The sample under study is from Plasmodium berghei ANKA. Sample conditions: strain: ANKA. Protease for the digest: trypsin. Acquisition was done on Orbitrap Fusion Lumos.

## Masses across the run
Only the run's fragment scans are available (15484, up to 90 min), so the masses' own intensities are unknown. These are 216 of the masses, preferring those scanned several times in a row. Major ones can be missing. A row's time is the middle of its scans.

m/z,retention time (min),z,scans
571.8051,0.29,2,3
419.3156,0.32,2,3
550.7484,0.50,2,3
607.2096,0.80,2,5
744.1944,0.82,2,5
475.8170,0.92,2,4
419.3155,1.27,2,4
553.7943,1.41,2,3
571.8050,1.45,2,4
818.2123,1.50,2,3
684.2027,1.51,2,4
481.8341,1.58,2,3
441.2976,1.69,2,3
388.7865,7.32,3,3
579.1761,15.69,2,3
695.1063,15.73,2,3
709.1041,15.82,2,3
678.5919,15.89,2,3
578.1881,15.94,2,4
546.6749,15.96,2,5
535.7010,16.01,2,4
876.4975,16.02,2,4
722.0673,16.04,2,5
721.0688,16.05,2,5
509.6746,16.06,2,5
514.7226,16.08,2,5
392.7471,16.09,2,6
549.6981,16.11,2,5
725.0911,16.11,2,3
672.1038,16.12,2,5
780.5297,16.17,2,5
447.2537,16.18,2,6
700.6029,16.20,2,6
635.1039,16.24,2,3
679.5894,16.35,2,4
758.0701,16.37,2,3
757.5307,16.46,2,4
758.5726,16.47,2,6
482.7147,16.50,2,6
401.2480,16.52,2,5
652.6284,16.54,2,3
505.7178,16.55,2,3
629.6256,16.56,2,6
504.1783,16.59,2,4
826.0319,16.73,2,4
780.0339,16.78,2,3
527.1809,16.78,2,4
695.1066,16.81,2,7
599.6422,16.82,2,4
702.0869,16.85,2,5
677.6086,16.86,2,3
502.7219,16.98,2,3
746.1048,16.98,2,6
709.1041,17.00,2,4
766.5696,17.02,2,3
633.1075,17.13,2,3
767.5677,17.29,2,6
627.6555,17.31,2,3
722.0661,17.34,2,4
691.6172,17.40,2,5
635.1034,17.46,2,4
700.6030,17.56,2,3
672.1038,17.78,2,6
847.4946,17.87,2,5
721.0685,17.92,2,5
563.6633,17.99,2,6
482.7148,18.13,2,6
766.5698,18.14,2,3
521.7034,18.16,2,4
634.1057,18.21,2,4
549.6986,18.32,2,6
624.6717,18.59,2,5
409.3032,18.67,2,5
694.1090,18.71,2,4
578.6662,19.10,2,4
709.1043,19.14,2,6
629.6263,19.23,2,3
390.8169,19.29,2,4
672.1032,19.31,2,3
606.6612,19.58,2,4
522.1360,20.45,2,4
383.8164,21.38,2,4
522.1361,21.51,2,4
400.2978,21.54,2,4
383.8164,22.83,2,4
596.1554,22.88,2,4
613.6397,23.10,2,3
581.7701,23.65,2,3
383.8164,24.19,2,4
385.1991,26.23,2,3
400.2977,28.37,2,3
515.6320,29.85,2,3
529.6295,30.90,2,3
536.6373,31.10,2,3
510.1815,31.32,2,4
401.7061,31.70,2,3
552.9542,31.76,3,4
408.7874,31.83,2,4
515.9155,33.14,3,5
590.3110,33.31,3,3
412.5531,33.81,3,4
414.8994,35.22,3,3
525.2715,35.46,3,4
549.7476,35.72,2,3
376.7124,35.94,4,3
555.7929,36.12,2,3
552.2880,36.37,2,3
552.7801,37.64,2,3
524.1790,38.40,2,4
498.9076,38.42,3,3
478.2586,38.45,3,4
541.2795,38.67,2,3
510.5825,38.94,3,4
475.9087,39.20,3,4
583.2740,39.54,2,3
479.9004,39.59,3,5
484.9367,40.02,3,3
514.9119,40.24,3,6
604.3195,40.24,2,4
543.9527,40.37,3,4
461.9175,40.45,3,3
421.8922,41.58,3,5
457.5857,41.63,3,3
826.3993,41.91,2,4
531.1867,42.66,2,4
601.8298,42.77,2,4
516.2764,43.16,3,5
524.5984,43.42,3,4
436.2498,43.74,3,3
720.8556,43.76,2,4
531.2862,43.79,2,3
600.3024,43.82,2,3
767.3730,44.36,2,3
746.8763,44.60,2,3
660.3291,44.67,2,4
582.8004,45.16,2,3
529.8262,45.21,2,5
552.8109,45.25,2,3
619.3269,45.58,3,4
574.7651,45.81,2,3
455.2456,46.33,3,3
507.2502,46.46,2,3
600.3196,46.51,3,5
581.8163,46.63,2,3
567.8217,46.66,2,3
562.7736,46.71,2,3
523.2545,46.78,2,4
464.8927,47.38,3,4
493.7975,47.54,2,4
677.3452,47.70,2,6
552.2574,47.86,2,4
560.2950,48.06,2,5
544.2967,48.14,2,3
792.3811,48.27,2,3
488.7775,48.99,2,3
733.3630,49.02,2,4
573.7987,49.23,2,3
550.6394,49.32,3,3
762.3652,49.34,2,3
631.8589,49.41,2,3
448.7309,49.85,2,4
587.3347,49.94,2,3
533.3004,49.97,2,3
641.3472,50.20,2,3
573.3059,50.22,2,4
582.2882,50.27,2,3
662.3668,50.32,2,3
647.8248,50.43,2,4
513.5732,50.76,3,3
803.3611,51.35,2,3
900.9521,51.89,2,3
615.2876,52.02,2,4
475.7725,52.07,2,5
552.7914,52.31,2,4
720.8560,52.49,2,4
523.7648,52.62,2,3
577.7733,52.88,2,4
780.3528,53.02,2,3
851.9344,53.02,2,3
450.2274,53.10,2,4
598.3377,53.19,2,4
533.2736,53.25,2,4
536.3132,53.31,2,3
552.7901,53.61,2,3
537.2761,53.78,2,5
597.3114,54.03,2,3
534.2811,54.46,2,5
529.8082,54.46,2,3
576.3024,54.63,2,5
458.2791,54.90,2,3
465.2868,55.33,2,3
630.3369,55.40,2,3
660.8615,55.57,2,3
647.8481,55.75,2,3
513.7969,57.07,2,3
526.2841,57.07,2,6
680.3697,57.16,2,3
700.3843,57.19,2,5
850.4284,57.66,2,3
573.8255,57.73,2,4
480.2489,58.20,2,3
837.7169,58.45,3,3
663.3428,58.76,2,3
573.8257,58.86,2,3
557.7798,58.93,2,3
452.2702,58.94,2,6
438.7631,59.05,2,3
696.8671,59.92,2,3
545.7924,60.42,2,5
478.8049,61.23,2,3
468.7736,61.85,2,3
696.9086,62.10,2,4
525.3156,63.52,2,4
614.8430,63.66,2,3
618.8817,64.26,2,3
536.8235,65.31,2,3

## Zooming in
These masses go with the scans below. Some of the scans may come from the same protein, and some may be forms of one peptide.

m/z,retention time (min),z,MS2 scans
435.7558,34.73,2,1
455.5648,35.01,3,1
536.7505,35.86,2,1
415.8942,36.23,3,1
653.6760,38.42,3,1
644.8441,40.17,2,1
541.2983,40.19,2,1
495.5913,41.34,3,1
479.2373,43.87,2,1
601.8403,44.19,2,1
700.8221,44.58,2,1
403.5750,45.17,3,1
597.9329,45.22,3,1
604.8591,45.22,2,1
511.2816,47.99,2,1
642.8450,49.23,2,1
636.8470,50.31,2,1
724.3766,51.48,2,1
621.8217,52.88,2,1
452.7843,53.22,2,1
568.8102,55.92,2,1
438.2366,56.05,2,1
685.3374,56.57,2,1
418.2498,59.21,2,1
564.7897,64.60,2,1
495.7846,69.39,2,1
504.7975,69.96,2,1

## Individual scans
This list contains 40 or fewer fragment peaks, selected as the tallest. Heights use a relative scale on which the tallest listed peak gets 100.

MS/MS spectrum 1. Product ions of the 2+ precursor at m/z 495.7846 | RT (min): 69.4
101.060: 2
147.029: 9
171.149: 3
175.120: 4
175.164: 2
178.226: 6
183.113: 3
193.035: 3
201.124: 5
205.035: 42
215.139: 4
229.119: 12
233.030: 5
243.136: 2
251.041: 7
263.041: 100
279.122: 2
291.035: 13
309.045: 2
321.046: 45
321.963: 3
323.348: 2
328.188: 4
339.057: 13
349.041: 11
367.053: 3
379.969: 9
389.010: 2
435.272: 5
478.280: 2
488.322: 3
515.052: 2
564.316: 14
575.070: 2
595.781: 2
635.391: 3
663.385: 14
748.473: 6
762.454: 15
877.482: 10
Call: LDVVEFLR
Estimated confidence: 0.99
Source protein: DNA mismatch repair protein (PBANKA_1105100, A0A509ALY4)
Assigned peaks: 175.120 y1, 201.124 a2, 229.119 b2, 328.188 b3, 435.272 y3, 564.316 y4, 663.385 y5, 762.454 y6, 877.482 y7

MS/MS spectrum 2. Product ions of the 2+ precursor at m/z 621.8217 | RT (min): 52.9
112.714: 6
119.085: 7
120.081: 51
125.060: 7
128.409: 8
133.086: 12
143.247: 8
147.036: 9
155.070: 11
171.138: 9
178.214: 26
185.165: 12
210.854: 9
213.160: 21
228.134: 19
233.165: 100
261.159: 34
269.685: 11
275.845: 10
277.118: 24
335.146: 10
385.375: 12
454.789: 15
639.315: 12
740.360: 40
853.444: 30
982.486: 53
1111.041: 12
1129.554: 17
Call: LFEITNTYNK
Estimated confidence: 0.99
Source protein: DNA mismatch repair protein (PBANKA_1105100, A0A509ALY4)
Assigned peaks: 120.081 imm(F), 233.165 a2, 261.159 b2, 277.118 internal FE, 639.315 y5, 740.360 y6, 853.444 y7, 982.486 b8, 1129.554 y9

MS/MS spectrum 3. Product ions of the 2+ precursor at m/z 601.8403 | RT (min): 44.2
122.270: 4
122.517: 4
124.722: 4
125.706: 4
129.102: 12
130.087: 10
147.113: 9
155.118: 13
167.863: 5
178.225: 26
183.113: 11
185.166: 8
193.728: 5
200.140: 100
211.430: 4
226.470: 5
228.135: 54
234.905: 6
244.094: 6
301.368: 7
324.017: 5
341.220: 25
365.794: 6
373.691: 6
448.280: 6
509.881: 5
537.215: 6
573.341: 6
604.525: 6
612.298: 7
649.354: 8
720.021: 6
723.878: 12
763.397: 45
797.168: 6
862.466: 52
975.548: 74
Call: NILVNSNTISK
Estimated confidence: 0.99
Source protein: Uncharacterized protein (PBANKA_1124800, A0A509APA4)
Assigned peaks: 129.102 y1-H2O, 130.087 y1-NH3, 147.113 y1, 200.140 a2, 228.135 b2, 341.220 b3, 373.691 y7-NH3++, 448.280 y4, 649.354 y6, 763.397 y7, 862.466 y8, 975.548 y9

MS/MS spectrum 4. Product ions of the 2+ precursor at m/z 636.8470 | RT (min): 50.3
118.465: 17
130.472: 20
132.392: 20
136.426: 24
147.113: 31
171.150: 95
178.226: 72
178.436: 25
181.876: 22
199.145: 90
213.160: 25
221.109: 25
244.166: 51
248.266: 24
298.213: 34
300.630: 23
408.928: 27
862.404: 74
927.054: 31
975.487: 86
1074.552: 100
Call: VVVIEQMETPK
Estimated confidence: 0.99
Source protein: DNA mismatch repair protein (PBANKA_1105100, A0A509ALY4)
Assigned peaks: 147.113 y1, 171.150 a2, 199.145 b2, 213.160 internal VI, 244.166 y2, 298.213 b3, 862.404 y7, 975.487 y8, 1074.552 y9

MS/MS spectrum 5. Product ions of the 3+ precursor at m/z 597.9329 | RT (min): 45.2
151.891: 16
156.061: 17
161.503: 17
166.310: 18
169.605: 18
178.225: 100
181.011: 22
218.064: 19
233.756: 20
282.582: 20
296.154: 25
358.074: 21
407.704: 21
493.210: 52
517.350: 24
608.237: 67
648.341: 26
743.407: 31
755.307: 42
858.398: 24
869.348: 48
Call: KGDIFSSTSNFDGC[Carbamidomethyl]EK
Estimated confidence: 0.90
Source protein: DNA mismatch repair protein (PBANKA_1105100, A0A509ALY4)
Assigned peaks: 493.210 y4, 608.237 y5, 648.341 b6, 755.307 y6, 869.348 y7

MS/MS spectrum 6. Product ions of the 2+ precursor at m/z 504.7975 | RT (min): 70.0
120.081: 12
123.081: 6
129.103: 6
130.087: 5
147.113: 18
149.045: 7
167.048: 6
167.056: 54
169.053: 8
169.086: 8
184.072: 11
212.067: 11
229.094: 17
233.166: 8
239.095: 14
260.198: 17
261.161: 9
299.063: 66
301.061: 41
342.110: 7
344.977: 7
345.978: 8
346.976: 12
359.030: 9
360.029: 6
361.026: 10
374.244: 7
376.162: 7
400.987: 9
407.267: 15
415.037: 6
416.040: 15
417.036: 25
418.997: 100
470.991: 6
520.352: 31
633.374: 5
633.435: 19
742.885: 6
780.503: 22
Call: NNFIIFLK
Estimated confidence: 0.99
Source protein: Uncharacterized protein (PBANKA_1124800, A0A509APA4)
Assigned peaks: 120.081 imm(F), 129.103 y1-H2O, 130.087 y1-NH3, 147.113 y1, 212.067 b2-NH3, 229.094 b2, 260.198 y2, 374.244 internal FII, 376.162 b3, 407.267 y3, 520.352 y4, 633.435 y5, 780.503 y6

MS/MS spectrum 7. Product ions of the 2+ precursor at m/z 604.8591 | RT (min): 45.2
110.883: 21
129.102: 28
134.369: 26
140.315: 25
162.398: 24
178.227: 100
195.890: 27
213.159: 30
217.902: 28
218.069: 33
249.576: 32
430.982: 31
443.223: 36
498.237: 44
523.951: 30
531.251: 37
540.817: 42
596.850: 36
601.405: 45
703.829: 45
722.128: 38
Call: KNDHILSLIR
Estimated confidence: 0.60
Source protein: DNA mismatch repair protein (PBANKA_1105100, A0A509ALY4), if the peptide is right
Assigned peaks: 540.817 y9++, 601.405 y5

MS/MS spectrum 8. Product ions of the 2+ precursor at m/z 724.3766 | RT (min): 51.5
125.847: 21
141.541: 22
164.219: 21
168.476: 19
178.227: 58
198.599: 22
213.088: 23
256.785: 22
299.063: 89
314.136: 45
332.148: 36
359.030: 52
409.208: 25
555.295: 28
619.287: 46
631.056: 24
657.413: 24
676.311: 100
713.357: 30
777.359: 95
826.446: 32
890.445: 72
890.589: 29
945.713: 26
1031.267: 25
Call: ETTLLLTGPNM[Oxidation]GGK
Estimated confidence: 0.90
Source protein: DNA mismatch repair protein (PBANKA_1105100, A0A509ALY4)
Assigned peaks: 213.088 b2-H2O, 314.136 b3-H2O, 332.148 b3, 555.295 y6-CH4SO, 619.287 y6, 676.311 y7, 713.357 y8-CH4SO, 777.359 y8, 826.446 y9-CH4SO, 890.445 y9

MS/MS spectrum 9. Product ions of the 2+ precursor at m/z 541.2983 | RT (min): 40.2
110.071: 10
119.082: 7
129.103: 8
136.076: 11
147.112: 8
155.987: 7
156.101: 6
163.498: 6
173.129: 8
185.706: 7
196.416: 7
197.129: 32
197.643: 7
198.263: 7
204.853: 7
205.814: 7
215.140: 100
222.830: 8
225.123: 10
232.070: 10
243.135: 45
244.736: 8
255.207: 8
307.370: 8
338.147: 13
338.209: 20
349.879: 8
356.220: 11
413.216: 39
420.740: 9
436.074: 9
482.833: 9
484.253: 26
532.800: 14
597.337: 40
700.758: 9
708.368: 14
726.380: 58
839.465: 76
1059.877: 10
Call: EIIELAHEK
Estimated confidence: 0.99
Source protein: DNA mismatch repair protein (PBANKA_1105100, A0A509ALY4)
Assigned peaks: 110.071 imm(H), 129.103 y1-H2O, 147.112 y1, 215.140 a2, 225.123 b2-H2O, 243.135 b2, 338.147 internal AHE, 338.209 b3-H2O, 356.220 b3, 413.216 y3, 484.253 y4, 597.337 y5, 708.368 y6-H2O, 726.380 y6, 839.465 y7

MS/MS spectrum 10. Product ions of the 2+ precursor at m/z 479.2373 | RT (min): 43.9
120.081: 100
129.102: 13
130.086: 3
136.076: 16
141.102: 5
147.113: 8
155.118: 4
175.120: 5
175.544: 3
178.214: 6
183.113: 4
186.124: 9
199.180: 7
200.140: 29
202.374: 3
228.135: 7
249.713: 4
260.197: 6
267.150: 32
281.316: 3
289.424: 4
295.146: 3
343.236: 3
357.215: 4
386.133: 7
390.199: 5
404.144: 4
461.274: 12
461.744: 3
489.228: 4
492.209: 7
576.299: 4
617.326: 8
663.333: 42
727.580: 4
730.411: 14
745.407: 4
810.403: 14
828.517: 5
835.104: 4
Call: FFSDSNLK
Estimated confidence: 0.99
Source protein: Uncharacterized protein (PBANKA_1124800, A0A509APA4)
Assigned peaks: 120.081 imm(F), 129.102 y1-H2O, 130.086 y1-NH3, 147.113 y1, 200.140 internal NL-CO, 228.135 internal NL, 260.197 y2, 267.150 a2, 295.146 b2, 357.215 y3-NH3, 404.144 internal SDSN, 461.274 y4, 576.299 y5, 663.333 y6, 810.403 y7

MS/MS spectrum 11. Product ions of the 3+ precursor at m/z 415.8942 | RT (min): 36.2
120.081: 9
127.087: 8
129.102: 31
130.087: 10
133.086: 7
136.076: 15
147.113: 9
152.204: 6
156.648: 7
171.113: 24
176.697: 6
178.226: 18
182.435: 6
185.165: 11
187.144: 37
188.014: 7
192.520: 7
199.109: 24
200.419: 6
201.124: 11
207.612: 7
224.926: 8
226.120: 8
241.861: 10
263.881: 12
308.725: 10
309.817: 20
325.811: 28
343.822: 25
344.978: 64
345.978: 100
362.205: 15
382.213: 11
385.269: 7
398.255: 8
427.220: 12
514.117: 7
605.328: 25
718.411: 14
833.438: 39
Call: TPTLDIDKNTK
Estimated confidence: 0.99
Source protein: Uncharacterized protein (PBANKA_1124800, A0A509APA4)
Assigned peaks: 129.102 y1-H2O, 130.087 y1-NH3, 147.113 y1, 171.113 a2, 199.109 b2, 362.205 y3, 382.213 y10+++, 427.220 internal PTLD, 605.328 y5, 718.411 y6, 833.438 y7

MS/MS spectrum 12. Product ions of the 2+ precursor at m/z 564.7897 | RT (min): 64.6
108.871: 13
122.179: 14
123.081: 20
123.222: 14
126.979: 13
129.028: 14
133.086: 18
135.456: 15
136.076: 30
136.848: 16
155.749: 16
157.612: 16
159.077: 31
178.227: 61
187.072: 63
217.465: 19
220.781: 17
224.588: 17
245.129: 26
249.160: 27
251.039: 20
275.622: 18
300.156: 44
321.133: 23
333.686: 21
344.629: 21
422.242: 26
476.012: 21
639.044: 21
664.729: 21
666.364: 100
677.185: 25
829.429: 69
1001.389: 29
Call: DAIYPFFQK
Estimated confidence: 0.98
Source protein: DNA mismatch repair protein (PBANKA_1105100, A0A509ALY4)
Assigned peaks: 136.076 imm(Y), 159.077 a2, 187.072 b2, 245.129 internal PF, 300.156 b3, 333.686 y5++, 422.242 y3, 666.364 y5, 829.429 y6

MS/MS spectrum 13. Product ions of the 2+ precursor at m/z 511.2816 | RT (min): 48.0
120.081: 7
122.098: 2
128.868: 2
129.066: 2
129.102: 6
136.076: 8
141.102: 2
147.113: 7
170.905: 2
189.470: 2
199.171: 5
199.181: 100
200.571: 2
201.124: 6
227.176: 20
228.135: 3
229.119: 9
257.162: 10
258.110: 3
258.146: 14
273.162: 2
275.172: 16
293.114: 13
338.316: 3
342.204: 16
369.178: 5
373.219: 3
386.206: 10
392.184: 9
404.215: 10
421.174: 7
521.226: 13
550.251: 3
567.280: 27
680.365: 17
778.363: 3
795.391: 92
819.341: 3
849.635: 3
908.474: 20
Call: LIDIYEQK
Estimated confidence: 0.99
Source protein: Uncharacterized protein (PBANKA_1124800, A0A509APA4)
Assigned peaks: 129.102 y1-H2O, 136.076 imm(Y), 147.113 y1, 199.181 a2, 201.124 internal ID-CO, 227.176 b2, 229.119 internal ID, 257.162 y2-H2O, 258.110 internal EQ, 258.146 y2-NH3, 275.172 y2, 293.114 internal YE, 342.204 b3, 386.206 y3-H2O, 392.184 internal DIY, 404.215 y3, 421.174 internal YEQ, 521.226 internal DIYE, 550.251 y4-NH3, 567.280 y4, 680.365 y5, 778.363 y6-NH3, 795.391 y6, 908.474 y7

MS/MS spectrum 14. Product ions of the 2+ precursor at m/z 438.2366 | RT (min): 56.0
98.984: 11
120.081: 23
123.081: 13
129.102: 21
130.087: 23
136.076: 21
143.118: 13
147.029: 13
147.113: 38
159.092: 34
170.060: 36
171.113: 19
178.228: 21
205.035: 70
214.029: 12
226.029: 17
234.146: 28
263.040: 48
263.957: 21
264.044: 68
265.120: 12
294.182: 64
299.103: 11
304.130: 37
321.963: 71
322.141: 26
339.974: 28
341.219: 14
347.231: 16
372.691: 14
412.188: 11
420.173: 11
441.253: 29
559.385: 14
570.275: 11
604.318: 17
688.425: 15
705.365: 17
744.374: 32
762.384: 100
Call: LGTYFFK
Estimated confidence: 0.99
Source protein: Uncharacterized protein (PBANKA_1124800, A0A509APA4)
Assigned peaks: 120.081 imm(F), 129.102 y1-H2O, 130.087 y1-NH3, 136.076 imm(Y), 143.118 a2, 147.113 y1, 171.113 b2, 294.182 y2, 304.130 internal GTY-H2O, 322.141 internal GTY, 372.691 y6-H2O++, 412.188 internal TYF, 441.253 y3, 604.318 y4, 705.365 y5, 744.374 y6-H2O, 762.384 y6

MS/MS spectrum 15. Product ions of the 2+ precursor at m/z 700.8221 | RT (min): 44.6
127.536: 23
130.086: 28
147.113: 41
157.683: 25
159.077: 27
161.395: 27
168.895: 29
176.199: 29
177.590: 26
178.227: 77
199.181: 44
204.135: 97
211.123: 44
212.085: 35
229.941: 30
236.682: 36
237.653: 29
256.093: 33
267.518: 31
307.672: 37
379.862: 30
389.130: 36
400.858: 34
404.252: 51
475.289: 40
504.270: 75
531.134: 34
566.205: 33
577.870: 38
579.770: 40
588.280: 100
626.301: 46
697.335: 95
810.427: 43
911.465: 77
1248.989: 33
Call: ASDDTTLAGM[Oxidation]FQK
Estimated confidence: 0.99
Source protein: DNA mismatch repair protein (PBANKA_1105100, A0A509ALY4)
Assigned peaks: 130.086 y1-NH3, 147.113 y1, 159.077 b2, 256.093 b3-H2O, 389.130 b4, 626.301 y5, 697.335 y6, 810.427 y7, 911.465 y8

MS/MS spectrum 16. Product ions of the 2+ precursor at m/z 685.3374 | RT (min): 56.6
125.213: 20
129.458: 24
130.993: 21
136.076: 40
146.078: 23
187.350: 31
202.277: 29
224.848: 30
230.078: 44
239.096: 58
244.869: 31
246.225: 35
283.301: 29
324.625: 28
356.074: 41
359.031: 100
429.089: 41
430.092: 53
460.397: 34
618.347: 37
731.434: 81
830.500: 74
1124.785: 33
Call: DNYM[Oxidation]VLDATALK
Estimated confidence: 0.90
Source protein: DNA mismatch repair protein (PBANKA_1105100, A0A509ALY4)
Assigned peaks: 136.076 imm(Y), 230.078 b2, 618.347 y6, 731.434 y7, 830.500 y8

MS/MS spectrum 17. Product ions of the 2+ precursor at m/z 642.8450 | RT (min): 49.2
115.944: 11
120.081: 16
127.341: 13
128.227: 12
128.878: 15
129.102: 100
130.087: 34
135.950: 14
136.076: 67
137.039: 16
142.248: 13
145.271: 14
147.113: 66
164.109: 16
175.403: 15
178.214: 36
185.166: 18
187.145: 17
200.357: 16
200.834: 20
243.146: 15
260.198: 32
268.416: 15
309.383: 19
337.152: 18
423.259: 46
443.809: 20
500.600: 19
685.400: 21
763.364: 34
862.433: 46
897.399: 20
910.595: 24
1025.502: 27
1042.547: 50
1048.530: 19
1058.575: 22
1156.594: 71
Call: KNEDIYVYLK
Estimated confidence: 0.99
Source protein: Uncharacterized protein (PBANKA_1124800, A0A509APA4)
Assigned peaks: 129.102 y1-H2O, 130.087 y1-NH3, 136.076 imm(Y), 147.113 y1, 243.146 b2, 260.198 y2, 423.259 y3, 685.400 y5, 763.364 b6, 862.433 b7, 1025.502 b8, 1042.547 y8, 1156.594 y9

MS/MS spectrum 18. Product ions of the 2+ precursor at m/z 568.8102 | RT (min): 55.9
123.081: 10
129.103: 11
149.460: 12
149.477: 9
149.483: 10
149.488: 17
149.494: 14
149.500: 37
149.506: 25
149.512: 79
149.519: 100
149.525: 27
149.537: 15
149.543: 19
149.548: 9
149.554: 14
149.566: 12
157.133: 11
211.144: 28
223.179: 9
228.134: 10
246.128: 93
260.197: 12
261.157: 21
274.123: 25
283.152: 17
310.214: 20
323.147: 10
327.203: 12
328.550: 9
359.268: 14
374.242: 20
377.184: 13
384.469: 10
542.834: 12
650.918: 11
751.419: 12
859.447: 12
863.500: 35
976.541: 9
Call: C[Carbamidomethyl]IINVYINK
Estimated confidence: 0.35
Source protein: Uncharacterized protein (PBANKA_1124800, A0A509APA4), if the peptide is right
Assigned peaks: 129.103 y1-H2O, 246.128 a2, 261.157 y2, 274.123 b2, 327.203 internal INV, 374.242 y3, 377.184 internal NVY, 859.447 b7-NH3, 863.500 y7

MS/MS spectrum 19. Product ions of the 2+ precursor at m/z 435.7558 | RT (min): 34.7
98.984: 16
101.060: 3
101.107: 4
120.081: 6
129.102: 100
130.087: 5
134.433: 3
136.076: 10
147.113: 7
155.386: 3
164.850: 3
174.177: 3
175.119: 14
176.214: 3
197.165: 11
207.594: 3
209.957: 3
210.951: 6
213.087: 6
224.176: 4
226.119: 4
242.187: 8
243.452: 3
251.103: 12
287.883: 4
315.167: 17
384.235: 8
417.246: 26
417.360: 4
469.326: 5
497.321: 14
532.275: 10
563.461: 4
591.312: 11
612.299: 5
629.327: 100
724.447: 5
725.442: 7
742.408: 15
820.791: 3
Call: KLPDIER
Estimated confidence: 0.99
Source protein: DNA mismatch repair protein (PBANKA_1105100, A0A509ALY4)
Assigned peaks: 101.107 a1, 175.119 y1, 213.087 internal PD, 224.176 b2-H2O, 242.187 b2, 315.167 y5++, 417.246 y3, 532.275 y4, 612.299 y5-NH3, 629.327 y5, 742.408 y6

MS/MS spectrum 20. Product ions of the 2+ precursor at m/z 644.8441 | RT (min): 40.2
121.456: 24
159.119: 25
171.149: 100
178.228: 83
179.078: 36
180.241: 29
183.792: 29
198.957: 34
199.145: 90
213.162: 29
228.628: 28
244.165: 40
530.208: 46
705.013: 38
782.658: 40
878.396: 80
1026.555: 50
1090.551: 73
Relative to scan 4, this peptide measures about 15.99 Da heavier. Shared peaks include that scan's b2 and y2. Moved by the same mass: scan 4's y7 to 878.396, y9 to 1090.551.
Call: VVVIEQM[Oxidation]ETPK
Estimated confidence: 0.90
Source protein: DNA mismatch repair protein (PBANKA_1105100, A0A509ALY4)
Assigned peaks: 171.149 a2, 199.145 b2, 213.162 internal VI, 244.165 y2, 878.396 y7, 1090.551 y9

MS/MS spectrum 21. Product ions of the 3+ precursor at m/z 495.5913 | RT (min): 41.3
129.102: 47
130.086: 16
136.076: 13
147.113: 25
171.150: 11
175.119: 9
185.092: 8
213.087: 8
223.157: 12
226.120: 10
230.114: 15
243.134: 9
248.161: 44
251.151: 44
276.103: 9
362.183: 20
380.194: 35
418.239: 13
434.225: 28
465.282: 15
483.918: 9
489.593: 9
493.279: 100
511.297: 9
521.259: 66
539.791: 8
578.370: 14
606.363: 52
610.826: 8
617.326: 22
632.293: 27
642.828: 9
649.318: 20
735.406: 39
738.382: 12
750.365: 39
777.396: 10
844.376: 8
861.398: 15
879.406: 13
Call: HLEILETQSGETK
Estimated confidence: 0.99
Source protein: DNA mismatch repair protein (PBANKA_1105100, A0A509ALY4)
Assigned peaks: 129.102 y1-H2O, 130.086 y1-NH3, 147.113 y1, 223.157 a2, 230.114 internal TQ, 243.134 internal LE, 248.161 y2, 251.151 b2, 362.183 b3-H2O, 380.194 b3, 434.225 y4, 465.282 a4, 489.593 precursor-H2O+++, 493.279 b4, 521.259 y5, 578.370 a5, 606.363 b5, 632.293 y6-NH3, 649.318 y6, 735.406 b6, 750.365 y7, 861.398 y8-H2O, 879.406 y8

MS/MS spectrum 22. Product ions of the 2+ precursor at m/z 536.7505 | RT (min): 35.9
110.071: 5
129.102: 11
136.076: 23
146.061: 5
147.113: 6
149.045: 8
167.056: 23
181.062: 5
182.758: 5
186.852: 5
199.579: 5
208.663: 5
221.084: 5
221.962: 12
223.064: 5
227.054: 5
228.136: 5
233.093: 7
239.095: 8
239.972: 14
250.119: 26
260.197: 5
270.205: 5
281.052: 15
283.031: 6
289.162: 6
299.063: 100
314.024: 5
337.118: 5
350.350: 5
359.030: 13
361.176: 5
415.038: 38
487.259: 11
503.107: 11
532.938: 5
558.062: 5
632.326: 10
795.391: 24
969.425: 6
Call: NYYEENIK
Estimated confidence: 0.75
Source protein: Uncharacterized protein (PBANKA_1124800, A0A509APA4), if the peptide is right
Assigned peaks: 129.102 y1-H2O, 136.076 imm(Y), 147.113 y1, 250.119 a2, 260.197 y2, 632.326 y5, 795.391 y6

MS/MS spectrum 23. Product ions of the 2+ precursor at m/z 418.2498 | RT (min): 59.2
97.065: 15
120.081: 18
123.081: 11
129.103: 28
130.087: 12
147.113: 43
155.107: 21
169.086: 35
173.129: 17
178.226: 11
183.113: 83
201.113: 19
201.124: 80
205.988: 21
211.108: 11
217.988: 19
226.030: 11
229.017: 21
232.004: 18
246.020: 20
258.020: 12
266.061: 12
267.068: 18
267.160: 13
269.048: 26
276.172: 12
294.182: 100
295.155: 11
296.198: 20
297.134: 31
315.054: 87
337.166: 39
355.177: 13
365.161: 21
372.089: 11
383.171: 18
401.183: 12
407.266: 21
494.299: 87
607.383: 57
Call: EVLSIFK
Estimated confidence: 0.95
Source protein: DNA mismatch repair protein (PBANKA_1105100, A0A509ALY4)
Assigned peaks: 120.081 imm(F), 129.103 y1-H2O, 130.087 y1-NH3, 147.113 y1, 201.124 a2, 211.108 b2-H2O, 276.172 y2-H2O, 294.182 y2, 407.266 y3, 494.299 y4, 607.383 y5

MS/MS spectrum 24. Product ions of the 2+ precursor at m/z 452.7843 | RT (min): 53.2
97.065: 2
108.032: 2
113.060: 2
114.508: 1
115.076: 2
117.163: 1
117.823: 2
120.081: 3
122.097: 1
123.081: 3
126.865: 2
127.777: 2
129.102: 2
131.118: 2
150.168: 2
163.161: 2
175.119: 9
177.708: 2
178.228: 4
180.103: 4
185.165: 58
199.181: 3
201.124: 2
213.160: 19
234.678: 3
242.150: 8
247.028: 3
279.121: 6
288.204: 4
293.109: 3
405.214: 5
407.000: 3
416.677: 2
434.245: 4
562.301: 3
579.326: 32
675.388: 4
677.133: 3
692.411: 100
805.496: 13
Call: VILQYIR
Estimated confidence: 0.90
Source protein: Uncharacterized protein (PBANKA_1124800, A0A509APA4)
Assigned peaks: 175.119 y1, 185.165 a2, 213.160 b2, 242.150 internal LQ, 288.204 y2, 405.214 internal LQY, 434.245 y3-NH3, 562.301 y4-NH3, 579.326 y4, 675.388 y5-NH3, 692.411 y5, 805.496 y6

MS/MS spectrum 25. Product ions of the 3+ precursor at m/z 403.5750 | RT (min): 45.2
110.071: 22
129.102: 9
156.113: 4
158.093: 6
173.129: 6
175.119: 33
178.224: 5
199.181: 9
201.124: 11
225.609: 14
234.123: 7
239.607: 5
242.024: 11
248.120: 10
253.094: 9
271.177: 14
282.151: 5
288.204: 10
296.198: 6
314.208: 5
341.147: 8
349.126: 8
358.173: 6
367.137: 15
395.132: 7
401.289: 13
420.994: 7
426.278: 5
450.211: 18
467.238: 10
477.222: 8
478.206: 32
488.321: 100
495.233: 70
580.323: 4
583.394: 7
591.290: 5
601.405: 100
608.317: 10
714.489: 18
Call: KNDHILSLIR
Estimated confidence: 0.99
Source protein: DNA mismatch repair protein (PBANKA_1105100, A0A509ALY4)
Assigned peaks: 110.071 imm(H), 158.093 y1-NH3, 173.129 internal LS-CO, 175.119 y1, 201.124 internal LS, 239.607 b4-NH3++, 248.120 b4++, 253.094 internal DH, 271.177 y2-NH3, 288.204 y2, 296.198 internal ILS-H2O, 314.208 internal ILS, 341.147 b3-NH3, 358.173 b3, 367.137 internal NDH, 401.289 y3, 426.278 y7++, 467.238 a4, 477.222 b4-H2O, 478.206 b4-NH3, 488.321 y4, 495.233 b4, 580.323 a5, 583.394 y5-H2O, 591.290 b5-NH3, 601.405 y5, 608.317 b5, 714.489 y6

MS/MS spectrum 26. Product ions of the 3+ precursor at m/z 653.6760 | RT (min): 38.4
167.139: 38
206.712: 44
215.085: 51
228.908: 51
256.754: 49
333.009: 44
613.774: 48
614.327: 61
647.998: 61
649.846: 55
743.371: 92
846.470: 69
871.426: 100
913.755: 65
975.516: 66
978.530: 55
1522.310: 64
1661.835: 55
Call: RENITEQIENKQESLK
Estimated confidence: 0.90
Source protein: Uncharacterized protein (PBANKA_1124800, A0A509APA4)
Assigned peaks: 614.327 b5, 647.998 precursor-NH3+++, 743.371 b6, 846.470 y7, 871.426 b7, 975.516 y8

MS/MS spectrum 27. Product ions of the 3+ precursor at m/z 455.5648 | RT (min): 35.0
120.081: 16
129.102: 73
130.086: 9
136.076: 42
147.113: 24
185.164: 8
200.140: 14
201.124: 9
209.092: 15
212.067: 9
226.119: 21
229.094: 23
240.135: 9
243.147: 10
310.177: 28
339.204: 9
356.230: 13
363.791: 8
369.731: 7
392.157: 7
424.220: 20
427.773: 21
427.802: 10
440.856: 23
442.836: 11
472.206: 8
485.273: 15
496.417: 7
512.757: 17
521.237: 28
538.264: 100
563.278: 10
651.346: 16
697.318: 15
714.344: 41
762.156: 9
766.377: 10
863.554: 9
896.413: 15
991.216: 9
Call: NKLENDINNYK
Estimated confidence: 0.99
Source protein: Uncharacterized protein (PBANKA_1124800, A0A509APA4)
Assigned peaks: 129.102 y1-H2O, 130.086 y1-NH3, 136.076 imm(Y), 147.113 y1, 226.119 b2-NH3, 229.094 internal NN, 243.147 b2, 310.177 y2, 339.204 b3-NH3, 356.230 b3, 392.157 internal NNY, 424.220 y3, 472.206 internal LEND, 485.273 b4, 521.237 y4-NH3, 538.264 y4, 651.346 y5, 697.318 b6-NH3, 714.344 b6, 766.377 y6

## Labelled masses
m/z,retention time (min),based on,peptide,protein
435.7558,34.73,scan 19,KLPDIER,DNA mismatch repair protein (A0A509ALY4)
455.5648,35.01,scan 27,NKLENDINNYK,Uncharacterized protein (A0A509APA4)
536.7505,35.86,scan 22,NYYEENIK (uncertain),"Uncharacterized protein (A0A509APA4), if the peptide is right"
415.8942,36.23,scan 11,TPTLDIDKNTK,Uncharacterized protein (A0A509APA4)
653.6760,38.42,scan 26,RENITEQIENKQESLK,Uncharacterized protein (A0A509APA4)
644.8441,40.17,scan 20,VVVIEQM[Oxidation]ETPK,DNA mismatch repair protein (A0A509ALY4)
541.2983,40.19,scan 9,EIIELAHEK,DNA mismatch repair protein (A0A509ALY4)
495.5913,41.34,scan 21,HLEILETQSGETK,DNA mismatch repair protein (A0A509ALY4)
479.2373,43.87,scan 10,FFSDSNLK,Uncharacterized protein (A0A509APA4)
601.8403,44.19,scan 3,NILVNSNTISK,Uncharacterized protein (A0A509APA4)
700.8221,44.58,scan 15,ASDDTTLAGM[Oxidation]FQK,DNA mismatch repair protein (A0A509ALY4)
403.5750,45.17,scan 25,KNDHILSLIR,DNA mismatch repair protein (A0A509ALY4)
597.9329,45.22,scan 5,KGDIFSSTSNFDGC[Carbamidomethyl]EK,DNA mismatch repair protein (A0A509ALY4)
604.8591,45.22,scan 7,KNDHILSLIR (uncertain),"DNA mismatch repair protein (A0A509ALY4), if the peptide is right"
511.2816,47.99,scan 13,LIDIYEQK,Uncharacterized protein (A0A509APA4)
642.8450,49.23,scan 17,KNEDIYVYLK,Uncharacterized protein (A0A509APA4)
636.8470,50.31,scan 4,VVVIEQMETPK,DNA mismatch repair protein (A0A509ALY4)
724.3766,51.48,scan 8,ETTLLLTGPNM[Oxidation]GGK,DNA mismatch repair protein (A0A509ALY4)
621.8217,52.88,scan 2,LFEITNTYNK,DNA mismatch repair protein (A0A509ALY4)
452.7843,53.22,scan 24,VILQYIR,Uncharacterized protein (A0A509APA4)
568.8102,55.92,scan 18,C[Carbamidomethyl]IINVYINK (only a guess),"Uncharacterized protein (A0A509APA4), if the peptide is right"
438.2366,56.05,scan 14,LGTYFFK,Uncharacterized protein (A0A509APA4)
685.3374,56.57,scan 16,DNYM[Oxidation]VLDATALK,DNA mismatch repair protein (A0A509ALY4)
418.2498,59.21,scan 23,EVLSIFK,DNA mismatch repair protein (A0A509ALY4)
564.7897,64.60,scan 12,DAIYPFFQK,DNA mismatch repair protein (A0A509ALY4)
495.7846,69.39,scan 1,LDVVEFLR,DNA mismatch repair protein (A0A509ALY4)
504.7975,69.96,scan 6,NNFIIFLK,Uncharacterized protein (A0A509APA4)

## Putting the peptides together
- Scans 1, 2, 4, 5, 8, 9, 12, 15, 16, 19, 20, 21, 23 and 25: 13 peptides of DNA mismatch repair protein (PBANKA_1105100, A0A509ALY4). These scans cover residues 85-100, 372-382, 498-504, 583-607, 644-661, 666-672, 733-742, 872-880, 1000-1013, 1179-1187 and 1214-1226 of its 1232 residues. Scan 7 may belong here too.
- Scans 3, 6, 10, 11, 13, 14, 17, 24, 26 and 27: 10 peptides of Uncharacterized protein (PBANKA_1124800, A0A509APA4). These scans cover residues 87-94, 396-406, 500-506, 537-544, 602-611, 924-950, 962-969, 1101-1111 and 1322-1328 of its 1523 residues. Scans 18 and 22 may belong here too.